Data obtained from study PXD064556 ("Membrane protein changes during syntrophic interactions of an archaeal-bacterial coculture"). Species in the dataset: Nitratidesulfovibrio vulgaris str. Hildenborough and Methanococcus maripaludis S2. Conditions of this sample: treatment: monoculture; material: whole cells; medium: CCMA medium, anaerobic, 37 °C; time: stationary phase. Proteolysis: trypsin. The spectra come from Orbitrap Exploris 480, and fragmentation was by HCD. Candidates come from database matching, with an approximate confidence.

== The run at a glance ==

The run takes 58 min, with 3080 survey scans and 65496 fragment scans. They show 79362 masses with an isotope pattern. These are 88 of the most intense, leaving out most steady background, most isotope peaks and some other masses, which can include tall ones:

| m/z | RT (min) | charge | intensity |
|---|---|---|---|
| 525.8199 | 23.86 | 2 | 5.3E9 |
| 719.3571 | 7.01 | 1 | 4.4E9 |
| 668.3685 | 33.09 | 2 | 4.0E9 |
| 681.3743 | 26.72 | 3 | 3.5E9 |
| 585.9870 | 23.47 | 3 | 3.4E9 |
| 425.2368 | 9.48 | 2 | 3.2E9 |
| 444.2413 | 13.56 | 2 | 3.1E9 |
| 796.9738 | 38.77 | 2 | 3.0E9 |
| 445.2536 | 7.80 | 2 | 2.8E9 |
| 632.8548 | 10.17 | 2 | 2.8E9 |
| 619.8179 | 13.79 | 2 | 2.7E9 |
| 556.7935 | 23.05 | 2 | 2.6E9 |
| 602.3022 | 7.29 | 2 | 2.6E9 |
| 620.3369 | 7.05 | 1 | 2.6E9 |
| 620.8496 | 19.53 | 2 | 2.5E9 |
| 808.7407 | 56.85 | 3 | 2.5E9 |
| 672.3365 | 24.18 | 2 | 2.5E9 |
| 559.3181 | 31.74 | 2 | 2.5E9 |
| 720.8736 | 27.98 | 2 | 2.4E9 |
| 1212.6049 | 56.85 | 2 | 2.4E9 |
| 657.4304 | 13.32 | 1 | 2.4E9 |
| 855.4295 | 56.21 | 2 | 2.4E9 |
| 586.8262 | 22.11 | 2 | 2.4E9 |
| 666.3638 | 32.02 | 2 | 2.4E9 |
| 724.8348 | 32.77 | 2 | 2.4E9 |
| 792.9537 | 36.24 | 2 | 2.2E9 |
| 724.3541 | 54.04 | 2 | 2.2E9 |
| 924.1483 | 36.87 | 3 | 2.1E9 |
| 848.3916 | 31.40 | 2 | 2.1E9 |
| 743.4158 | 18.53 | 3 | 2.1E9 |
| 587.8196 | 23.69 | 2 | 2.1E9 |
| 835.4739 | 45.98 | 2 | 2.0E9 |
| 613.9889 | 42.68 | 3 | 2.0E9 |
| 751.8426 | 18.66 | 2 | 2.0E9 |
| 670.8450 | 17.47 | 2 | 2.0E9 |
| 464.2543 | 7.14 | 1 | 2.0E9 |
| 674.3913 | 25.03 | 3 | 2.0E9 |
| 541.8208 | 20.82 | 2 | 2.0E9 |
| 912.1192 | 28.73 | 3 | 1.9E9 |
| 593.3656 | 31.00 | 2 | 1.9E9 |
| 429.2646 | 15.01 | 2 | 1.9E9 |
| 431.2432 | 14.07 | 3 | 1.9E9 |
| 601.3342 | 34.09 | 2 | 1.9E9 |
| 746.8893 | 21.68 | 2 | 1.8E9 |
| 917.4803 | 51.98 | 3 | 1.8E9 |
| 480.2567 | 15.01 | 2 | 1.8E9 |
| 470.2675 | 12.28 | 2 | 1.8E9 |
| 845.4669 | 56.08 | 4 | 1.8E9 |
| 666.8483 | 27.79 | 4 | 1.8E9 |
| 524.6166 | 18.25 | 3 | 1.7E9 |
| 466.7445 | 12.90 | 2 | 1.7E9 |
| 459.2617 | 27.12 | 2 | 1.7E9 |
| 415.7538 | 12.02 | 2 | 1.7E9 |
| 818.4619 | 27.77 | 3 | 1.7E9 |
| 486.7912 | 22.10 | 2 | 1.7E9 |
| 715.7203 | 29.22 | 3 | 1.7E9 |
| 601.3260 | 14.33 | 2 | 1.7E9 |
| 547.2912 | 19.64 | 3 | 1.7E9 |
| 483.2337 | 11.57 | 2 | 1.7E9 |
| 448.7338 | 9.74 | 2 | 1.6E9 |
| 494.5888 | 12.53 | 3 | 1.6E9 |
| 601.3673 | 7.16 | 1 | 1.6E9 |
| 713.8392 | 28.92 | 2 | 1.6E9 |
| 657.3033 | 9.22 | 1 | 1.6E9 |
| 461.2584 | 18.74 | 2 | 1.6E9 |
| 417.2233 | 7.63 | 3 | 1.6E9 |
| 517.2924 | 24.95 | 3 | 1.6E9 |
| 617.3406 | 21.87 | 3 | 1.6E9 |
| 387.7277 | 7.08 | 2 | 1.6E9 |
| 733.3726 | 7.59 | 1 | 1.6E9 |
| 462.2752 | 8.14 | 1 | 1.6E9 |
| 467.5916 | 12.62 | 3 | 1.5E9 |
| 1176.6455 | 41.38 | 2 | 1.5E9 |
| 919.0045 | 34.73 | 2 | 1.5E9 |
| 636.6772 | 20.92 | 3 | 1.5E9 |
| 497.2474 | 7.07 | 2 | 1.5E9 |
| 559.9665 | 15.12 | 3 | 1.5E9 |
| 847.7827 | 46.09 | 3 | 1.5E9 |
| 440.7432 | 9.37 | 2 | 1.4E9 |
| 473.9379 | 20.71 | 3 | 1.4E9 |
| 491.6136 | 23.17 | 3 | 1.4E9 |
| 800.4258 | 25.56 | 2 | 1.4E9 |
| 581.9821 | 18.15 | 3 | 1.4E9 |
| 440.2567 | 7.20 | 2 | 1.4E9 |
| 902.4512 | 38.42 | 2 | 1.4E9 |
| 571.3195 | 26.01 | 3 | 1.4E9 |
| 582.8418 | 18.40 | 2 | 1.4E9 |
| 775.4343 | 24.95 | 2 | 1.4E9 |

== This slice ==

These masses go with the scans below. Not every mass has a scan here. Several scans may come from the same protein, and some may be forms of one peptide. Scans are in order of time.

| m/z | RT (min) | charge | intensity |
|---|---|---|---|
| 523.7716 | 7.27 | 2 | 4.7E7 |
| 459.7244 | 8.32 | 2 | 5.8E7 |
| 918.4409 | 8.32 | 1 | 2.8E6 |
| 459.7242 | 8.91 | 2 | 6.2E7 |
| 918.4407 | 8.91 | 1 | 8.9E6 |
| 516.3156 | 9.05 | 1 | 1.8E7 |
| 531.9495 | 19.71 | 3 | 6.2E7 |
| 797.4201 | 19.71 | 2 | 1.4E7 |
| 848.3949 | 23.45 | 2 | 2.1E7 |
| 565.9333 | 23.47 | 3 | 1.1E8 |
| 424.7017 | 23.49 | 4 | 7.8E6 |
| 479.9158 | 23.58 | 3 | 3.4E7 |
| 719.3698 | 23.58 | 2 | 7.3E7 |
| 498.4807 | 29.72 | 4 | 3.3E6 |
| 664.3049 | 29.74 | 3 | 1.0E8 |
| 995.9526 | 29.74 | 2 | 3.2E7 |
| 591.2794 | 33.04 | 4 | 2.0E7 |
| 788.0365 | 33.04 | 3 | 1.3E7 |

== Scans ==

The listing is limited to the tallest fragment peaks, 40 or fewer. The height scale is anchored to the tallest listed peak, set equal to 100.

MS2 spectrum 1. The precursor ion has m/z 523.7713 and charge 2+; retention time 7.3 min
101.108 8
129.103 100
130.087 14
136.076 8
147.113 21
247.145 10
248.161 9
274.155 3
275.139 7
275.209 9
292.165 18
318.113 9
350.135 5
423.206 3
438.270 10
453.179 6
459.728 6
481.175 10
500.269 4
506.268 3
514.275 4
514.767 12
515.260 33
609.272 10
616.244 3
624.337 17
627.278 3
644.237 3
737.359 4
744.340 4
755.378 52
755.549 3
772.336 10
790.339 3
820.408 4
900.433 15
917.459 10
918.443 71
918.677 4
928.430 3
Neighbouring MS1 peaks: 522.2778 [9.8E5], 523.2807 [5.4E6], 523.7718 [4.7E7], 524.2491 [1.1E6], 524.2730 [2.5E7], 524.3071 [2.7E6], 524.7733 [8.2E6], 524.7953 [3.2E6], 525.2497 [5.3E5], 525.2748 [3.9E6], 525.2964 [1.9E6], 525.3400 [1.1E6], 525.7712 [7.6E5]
Ion assignments:
147.113	y1
275.209	y2
438.270	y3
624.337	y5
755.378	y6
918.443	y7
459.728	y7 2+
292.165	b2
423.206	b3
609.272	b5
772.336	b6
900.433	b7
129.103	y1-H2O
130.087	y1-NH3
274.155	b2-H2O
275.139	b2-NH3
101.108	a1
744.340	a6
514.767	prec-H2O 2+
515.260	prec-NH3 2+
318.113	MGE internal
350.135	GEY internal
481.175	YMGE internal
136.076	immonium Y
Suggested sequence: KYMGEYKK
Confidence in the match: 99%

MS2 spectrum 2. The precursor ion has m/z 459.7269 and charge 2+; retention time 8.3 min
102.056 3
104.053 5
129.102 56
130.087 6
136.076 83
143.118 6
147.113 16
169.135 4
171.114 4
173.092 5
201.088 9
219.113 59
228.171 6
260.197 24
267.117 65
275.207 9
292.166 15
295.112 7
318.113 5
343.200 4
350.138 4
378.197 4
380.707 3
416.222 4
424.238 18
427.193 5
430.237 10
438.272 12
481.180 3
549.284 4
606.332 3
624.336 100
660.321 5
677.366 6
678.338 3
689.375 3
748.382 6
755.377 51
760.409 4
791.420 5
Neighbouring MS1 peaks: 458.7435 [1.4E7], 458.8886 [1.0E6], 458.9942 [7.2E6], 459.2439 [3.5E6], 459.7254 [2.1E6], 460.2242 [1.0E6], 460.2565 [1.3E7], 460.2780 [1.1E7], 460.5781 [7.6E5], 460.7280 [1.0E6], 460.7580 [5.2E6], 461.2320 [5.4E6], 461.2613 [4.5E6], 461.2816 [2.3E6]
Compared with scan 1, this peptide measures about 128.09 Da lighter. Shared peaks include that scan's y1, y2, y3, y5 and y6. Shifted by that mass: that scan's b3 to 295.112 (b2 here), b5 to 481.180 (b4 here).
Ion assignments:
147.113	y1
275.207	y2
438.272	y3
624.336	y5
755.377	y6
378.197	y6 2+
295.112	b2
481.180	b4
129.102	y1-H2O
130.087	y1-NH3
606.332	y5-H2O
267.117	a2
292.166	YK internal
318.113	MGE internal
350.138	GEY internal
102.056	immonium E
104.053	immonium M
136.076	immonium Y
Suggested sequence: YMGEYKK
Confidence in the match: 99%

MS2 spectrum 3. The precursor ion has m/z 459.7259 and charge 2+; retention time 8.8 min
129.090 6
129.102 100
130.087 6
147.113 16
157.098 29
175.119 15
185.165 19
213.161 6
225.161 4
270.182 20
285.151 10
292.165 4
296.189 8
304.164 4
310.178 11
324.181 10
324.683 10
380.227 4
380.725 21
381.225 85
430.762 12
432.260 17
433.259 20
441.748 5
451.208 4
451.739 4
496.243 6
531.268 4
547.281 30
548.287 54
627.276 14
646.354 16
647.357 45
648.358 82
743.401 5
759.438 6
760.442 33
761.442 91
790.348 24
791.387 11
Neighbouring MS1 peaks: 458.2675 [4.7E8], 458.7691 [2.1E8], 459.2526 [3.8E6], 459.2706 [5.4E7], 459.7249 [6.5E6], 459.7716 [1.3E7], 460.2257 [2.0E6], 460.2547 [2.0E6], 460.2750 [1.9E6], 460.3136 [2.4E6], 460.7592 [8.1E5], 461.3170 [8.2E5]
Against scan 1, this peptide measures about 128.09 Da lighter. Recurring here: that scan's b2 and y1. Shifted by that mass: scan 1's y3 to 310.178 (y2 here), y5 to 496.243 (y4 here), y7 to 790.348 (y6 here).
Ion assignments:
147.113	y1
310.178	y2
496.243	y4
790.348	y6
292.165	b2
129.102	y1-H2O
130.087	y1-NH3
451.208	prec-NH3 2+
Suggested sequence: KYMGEYK
Confidence in the match: 90%

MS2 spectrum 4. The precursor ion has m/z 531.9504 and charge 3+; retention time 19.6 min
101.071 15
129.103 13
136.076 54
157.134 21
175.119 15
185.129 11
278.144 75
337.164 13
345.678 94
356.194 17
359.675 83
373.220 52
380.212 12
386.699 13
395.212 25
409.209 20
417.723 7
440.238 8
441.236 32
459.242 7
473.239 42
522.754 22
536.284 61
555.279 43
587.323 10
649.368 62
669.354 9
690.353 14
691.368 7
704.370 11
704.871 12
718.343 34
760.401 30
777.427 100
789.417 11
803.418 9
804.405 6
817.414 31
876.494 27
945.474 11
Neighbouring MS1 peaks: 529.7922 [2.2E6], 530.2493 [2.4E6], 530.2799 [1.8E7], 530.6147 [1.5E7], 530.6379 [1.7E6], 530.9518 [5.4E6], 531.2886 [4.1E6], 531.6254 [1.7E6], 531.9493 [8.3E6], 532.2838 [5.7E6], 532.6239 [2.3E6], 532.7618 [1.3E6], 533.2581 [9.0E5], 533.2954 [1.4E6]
Ion assignments:
175.119	y1
373.220	y3
536.284	y4
649.368	y5
777.427	y6
876.494	y7
441.236	b3
555.279	b4
278.144	b4 2+
718.343	b5
359.675	b5 2+
817.414	b6
409.209	b6 2+
945.474	b7
473.239	b7 2+
356.194	y3-NH3
760.401	y6-NH3
380.212	y6-H2O 2+
690.353	a5
789.417	a6
101.071	immonium Q
136.076	immonium Y
Suggested sequence: RFHNYVQLYPTR
Confidence in the match: 99%

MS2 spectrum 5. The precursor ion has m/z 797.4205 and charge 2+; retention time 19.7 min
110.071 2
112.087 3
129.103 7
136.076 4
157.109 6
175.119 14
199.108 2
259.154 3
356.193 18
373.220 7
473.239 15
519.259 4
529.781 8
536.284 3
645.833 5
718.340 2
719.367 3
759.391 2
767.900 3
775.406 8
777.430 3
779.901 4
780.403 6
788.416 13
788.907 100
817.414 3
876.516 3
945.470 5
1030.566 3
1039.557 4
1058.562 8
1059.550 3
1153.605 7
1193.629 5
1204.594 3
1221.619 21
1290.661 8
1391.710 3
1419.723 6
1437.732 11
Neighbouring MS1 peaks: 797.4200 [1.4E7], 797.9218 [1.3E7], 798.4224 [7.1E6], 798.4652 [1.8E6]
The same neutral mass as scan 4, at another charge and at about the same time. Recurring here: that scan's b5, b6, b7, b7 2+, y1, y3, y4 and y6.
Ion assignments:
175.119	y1
373.220	y3
536.284	y4
777.430	y6
1039.557	y8
1153.605	y9
1290.661	y10
645.833	y10 2+
1437.732	y11
719.367	y11 2+
718.340	b5
817.414	b6
945.470	b7
473.239	b7 2+
1058.562	b8
529.781	b8 2+
1221.619	b9
1419.723	b11
157.109	y1-H2O
356.193	y3-NH3
519.259	y4-NH3
1204.594	b9-NH3
1030.566	a8
1193.629	a9
788.416	prec-H2O 2+
788.907	prec-NH3 2+
199.108	PT internal
110.071	immonium H
112.087	immonium R-NH3
136.076	immonium Y
Suggested sequence: RFHNYVQLYPTR
Confidence in the match: 99%

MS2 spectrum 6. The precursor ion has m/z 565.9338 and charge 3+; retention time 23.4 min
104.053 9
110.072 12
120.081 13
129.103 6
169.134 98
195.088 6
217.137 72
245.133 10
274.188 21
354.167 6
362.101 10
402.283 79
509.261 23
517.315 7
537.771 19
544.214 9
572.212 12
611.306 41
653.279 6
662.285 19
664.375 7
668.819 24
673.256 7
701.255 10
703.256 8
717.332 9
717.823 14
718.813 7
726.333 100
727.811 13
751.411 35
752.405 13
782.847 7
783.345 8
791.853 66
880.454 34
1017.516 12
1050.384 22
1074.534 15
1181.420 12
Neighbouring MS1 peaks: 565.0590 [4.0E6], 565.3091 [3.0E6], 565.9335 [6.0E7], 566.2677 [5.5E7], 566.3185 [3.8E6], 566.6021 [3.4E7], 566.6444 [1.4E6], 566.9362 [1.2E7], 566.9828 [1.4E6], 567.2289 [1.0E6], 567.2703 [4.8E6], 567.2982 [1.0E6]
Ion assignments:
402.283	y3
517.315	y4
664.375	y5
751.411	y6
880.454	y7
1017.516	y8
509.261	y8 2+
1074.534	y9
537.771	y9 2+
611.306	y10 2+
668.819	y11 2+
726.333	y12 2+
791.853	y13 2+
245.133	b2
129.103	y1-H2O
717.332	y12-H2O 2+
717.823	y12-NH3 2+
782.847	y13-H2O 2+
783.345	y13-NH3 2+
217.137	a2
195.088	GH internal
362.101	MDD internal
104.053	immonium M
110.072	immonium H
120.081	immonium F
Suggested sequence: LMDDFGHESFDVRK
Confidence in the match: 99%

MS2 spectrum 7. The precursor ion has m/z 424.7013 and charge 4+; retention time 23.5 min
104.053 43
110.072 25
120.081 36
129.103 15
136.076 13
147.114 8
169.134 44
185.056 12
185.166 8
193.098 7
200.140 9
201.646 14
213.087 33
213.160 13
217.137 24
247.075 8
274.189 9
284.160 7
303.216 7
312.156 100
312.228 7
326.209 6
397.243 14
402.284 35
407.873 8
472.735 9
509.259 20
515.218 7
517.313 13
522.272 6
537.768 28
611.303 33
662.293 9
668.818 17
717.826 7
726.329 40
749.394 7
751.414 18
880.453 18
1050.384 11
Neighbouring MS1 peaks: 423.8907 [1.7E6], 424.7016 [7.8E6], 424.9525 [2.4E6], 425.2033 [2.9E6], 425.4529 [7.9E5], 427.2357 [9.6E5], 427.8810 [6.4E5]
The same neutral mass as scan 6, at another charge and at about the same time. Recurring here: scan 6's y4, y6, y7, y8 2+, y9 2+, y10 2+, y11 2+ and y12 2+.
Ion assignments:
147.114	y1
303.216	y2
402.284	y3
201.646	y3 2+
517.313	y4
751.414	y6
880.453	y7
509.259	y8 2+
537.768	y9 2+
611.303	y10 2+
407.873	y10 3+
668.818	y11 2+
726.329	y12 2+
129.103	y1-H2O
717.826	y12-NH3 2+
217.137	a2
247.075	MD internal
104.053	immonium M
110.072	immonium H
120.081	immonium F
Suggested sequence: LMDDFGHESFDVRK
Confidence in the match: 99%

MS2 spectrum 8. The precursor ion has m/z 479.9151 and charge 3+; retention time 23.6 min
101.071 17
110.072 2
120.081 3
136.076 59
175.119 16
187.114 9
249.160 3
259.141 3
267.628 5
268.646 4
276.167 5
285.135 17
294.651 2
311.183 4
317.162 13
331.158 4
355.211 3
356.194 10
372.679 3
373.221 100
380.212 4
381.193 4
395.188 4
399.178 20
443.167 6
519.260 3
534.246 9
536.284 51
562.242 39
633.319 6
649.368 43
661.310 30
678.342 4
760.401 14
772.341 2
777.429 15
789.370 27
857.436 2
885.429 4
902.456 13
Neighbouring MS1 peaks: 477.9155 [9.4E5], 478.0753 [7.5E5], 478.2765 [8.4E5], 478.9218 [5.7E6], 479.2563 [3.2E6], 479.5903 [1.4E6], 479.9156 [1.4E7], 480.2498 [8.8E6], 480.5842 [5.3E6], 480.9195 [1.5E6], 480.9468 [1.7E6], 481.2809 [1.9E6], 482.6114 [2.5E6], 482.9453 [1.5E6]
Against scan 5, the neutral mass is about 156.10 Da lighter. The peaks in common include that scan's y1, y3, y4 and y6. Shifted by that mass, divided by the ion's charge: that scan's b5 to 562.242 (b4 here), b6 to 661.310 (b5 here), b7 to 789.370 (b6 here), b7 2+ to 395.188 (b6 2+ here), b8 to 902.456 (b7 here).
Ion assignments:
175.119	y1
276.167	y2
373.221	y3
187.114	y3 2+
536.284	y4
268.646	y4 2+
649.368	y5
777.429	y6
285.135	b2
399.178	b3
562.242	b4
661.310	b5
331.158	b5 2+
789.370	b6
395.188	b6 2+
902.456	b7
259.141	y2-NH3
355.211	y3-H2O
356.194	y3-NH3
519.260	y4-NH3
760.401	y6-NH3
380.212	y6-H2O 2+
772.341	b6-NH3
885.429	b7-NH3
534.246	a4
633.319	a5
101.071	immonium Q
110.072	immonium H
120.081	immonium F
136.076	immonium Y
Suggested sequence: FHNYVQLYPTR
Confidence in the match: 99%

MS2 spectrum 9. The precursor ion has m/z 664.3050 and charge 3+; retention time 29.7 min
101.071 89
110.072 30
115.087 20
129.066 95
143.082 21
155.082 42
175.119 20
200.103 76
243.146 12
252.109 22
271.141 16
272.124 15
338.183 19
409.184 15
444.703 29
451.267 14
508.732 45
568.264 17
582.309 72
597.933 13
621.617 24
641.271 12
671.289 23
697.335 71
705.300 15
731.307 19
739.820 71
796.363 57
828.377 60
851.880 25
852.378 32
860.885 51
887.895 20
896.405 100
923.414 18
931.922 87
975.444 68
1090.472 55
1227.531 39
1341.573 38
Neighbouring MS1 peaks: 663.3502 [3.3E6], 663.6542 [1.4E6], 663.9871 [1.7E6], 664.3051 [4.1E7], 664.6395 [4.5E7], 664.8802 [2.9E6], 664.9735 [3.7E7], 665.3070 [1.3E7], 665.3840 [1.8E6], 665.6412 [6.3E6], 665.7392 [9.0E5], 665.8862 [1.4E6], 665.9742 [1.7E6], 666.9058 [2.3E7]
Ion assignments:
175.119	y1
338.183	y2
451.267	y3
582.309	y4
697.335	y5
828.377	y6
975.444	y7
1090.472	y8
1227.531	y9
1341.573	y10
671.289	y10 2+
739.820	y11 2+
796.363	y12 2+
860.885	y13 2+
896.405	y14 2+
597.933	y14 3+
931.922	y15 2+
621.617	y15 3+
129.066	b2
200.103	b3
271.141	b4
508.732	b10 2+
705.300	b13 2+
731.307	y11-NH3 2+
851.880	y13-H2O 2+
852.378	y13-NH3 2+
887.895	y14-NH3 2+
923.414	y15-NH3 2+
101.071	a2
243.146	a4
115.087	AA-CO internal
143.082	AA internal
252.109	HN internal
272.124	AAE internal
110.072	immonium H
Suggested sequence: GAAAELHNHDFMDMIYR
Confidence in the match: 99%

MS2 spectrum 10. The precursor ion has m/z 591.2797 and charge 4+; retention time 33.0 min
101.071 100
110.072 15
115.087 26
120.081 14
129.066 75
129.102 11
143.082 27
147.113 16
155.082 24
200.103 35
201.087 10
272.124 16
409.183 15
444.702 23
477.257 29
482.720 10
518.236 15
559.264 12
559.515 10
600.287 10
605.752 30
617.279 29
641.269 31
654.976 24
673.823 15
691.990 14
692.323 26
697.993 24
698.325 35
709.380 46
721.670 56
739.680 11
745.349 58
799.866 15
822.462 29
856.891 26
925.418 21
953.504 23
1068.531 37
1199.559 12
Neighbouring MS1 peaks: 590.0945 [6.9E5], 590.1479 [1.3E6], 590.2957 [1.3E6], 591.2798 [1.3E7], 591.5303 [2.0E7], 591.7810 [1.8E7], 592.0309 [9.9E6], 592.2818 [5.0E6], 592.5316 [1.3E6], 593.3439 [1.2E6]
Against scan 9, the neutral mass is about 371.20 Da heavier. The peaks in common include scan 9's b2 and b3. Moved by the same mass, divided by the ion's charge: scan 9's y2 to 709.380 (y5 here), y3 to 822.462 (y6 here), y4 to 953.504 (y7 here), y5 to 1068.531 (y8 here), y10 2+ to 856.891 (y13 2+ here).
Ion assignments:
147.113	y1
709.380	y5
822.462	y6
953.504	y7
477.257	y7 2+
1068.531	y8
600.287	y9 2+
673.823	y10 2+
799.866	y12 2+
856.891	y13 2+
925.418	y14 2+
617.279	y14 3+
654.976	y15 3+
697.993	y16 3+
721.670	y17 3+
745.349	y18 3+
559.264	y18 4+
129.066	b2
200.103	b3
129.102	y1-H2O
101.071	a2
115.087	AA-CO internal
143.082	AA internal
201.087	AE internal
272.124	AAE internal
110.072	immonium H
120.081	immonium F
559.515	y18 4+ iso1
698.325	y16 3+ iso1
Suggested sequence: GAAAELHNHDFMDMIYRGWK
Confidence in the match: 99%

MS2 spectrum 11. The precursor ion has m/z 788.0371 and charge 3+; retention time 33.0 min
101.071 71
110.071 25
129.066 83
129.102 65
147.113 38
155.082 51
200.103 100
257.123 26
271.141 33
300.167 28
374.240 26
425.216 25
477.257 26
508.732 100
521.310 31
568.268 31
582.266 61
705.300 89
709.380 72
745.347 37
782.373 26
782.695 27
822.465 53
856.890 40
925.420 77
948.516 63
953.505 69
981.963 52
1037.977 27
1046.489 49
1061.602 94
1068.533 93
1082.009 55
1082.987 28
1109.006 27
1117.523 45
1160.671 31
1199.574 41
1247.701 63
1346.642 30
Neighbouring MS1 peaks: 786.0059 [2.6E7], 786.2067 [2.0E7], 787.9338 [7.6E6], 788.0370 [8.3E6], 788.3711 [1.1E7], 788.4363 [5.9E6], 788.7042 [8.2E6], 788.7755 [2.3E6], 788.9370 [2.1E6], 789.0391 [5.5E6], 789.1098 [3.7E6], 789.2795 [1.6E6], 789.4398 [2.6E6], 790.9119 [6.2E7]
Same neutral mass as scan 10, in a different charge state and at about the same time. Shared peaks include scan 10's y5, y6, y7, y7 2+, y8, y13 2+, y14 2+ and y18 3+.
Ion assignments:
147.113	y1
709.380	y5
822.465	y6
953.505	y7
477.257	y7 2+
1068.533	y8
1199.574	y9
1346.642	y10
856.890	y13 2+
925.420	y14 2+
981.963	y15 2+
1046.489	y16 2+
1082.009	y17 2+
1117.523	y18 2+
745.347	y18 3+
129.066	b2
200.103	b3
271.141	b4
508.732	b10 2+
582.266	b11 2+
705.300	b13 2+
129.102	y1-H2O
1037.977	y16-NH3 2+
1109.006	y18-NH3 2+
101.071	a2
110.071	immonium H
Suggested sequence: GAAAELHNHDFMDMIYRGWK
Confidence in the match: 99%
Likely co-fragmented peptide: GAAGASVLNAELFVQK, charge 2, m/z 787.93; its peaks: b4 257.123, y3 374.240, y4 521.310, y8 948.516, y9 1061.602, y10 1160.671, y11 1247.701

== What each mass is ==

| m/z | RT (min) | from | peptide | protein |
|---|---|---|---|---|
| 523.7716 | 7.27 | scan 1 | KYMGEYKK | DUF2193 domain-containing protein (Q6LYM9) |
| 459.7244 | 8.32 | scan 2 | YMGEYKK | DUF2193 domain-containing protein (Q6LYM9) |
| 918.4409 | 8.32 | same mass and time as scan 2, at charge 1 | YMGEYKK | DUF2193 domain-containing protein (Q6LYM9) |
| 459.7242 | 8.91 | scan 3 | KYMGEYK | DUF2193 domain-containing protein (Q6LYM9) |
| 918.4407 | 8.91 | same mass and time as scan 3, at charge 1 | KYMGEYK | DUF2193 domain-containing protein (Q6LYM9) |
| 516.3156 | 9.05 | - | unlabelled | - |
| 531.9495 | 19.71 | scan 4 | RFHNYVQLYPTR | DUF2193 domain-containing protein (Q6LYM9) |
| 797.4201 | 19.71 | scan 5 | RFHNYVQLYPTR | DUF2193 domain-containing protein (Q6LYM9) |
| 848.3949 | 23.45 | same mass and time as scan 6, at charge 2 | LMDDFGHESFDVRK | DUF2193 domain-containing protein (Q6LYM9) |
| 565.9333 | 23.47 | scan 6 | LMDDFGHESFDVRK | DUF2193 domain-containing protein (Q6LYM9) |
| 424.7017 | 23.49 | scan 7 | LMDDFGHESFDVRK | DUF2193 domain-containing protein (Q6LYM9) |
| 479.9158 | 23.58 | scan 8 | FHNYVQLYPTR | DUF2193 domain-containing protein (Q6LYM9) |
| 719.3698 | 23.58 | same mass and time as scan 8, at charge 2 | FHNYVQLYPTR | DUF2193 domain-containing protein (Q6LYM9) |
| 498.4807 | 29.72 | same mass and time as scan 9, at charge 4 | GAAAELHNHDFMDMIYR | DUF2193 domain-containing protein (Q6LYM9) |
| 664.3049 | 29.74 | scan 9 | GAAAELHNHDFMDMIYR | DUF2193 domain-containing protein (Q6LYM9) |
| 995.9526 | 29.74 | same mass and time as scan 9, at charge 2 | GAAAELHNHDFMDMIYR | DUF2193 domain-containing protein (Q6LYM9) |
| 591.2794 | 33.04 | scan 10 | GAAAELHNHDFMDMIYRGWK | DUF2193 domain-containing protein (Q6LYM9) |
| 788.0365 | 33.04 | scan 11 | GAAAELHNHDFMDMIYRGWK | DUF2193 domain-containing protein (Q6LYM9) |

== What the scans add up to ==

- Scans 1, 2, 3, 4, 5, 6, 7, 8, 9, 10 and 11: 8 peptides of DUF2193 domain-containing protein (MMP0961, Q6LYM9). These scans cover residues 224-244 and 352-383 of its 499 residues.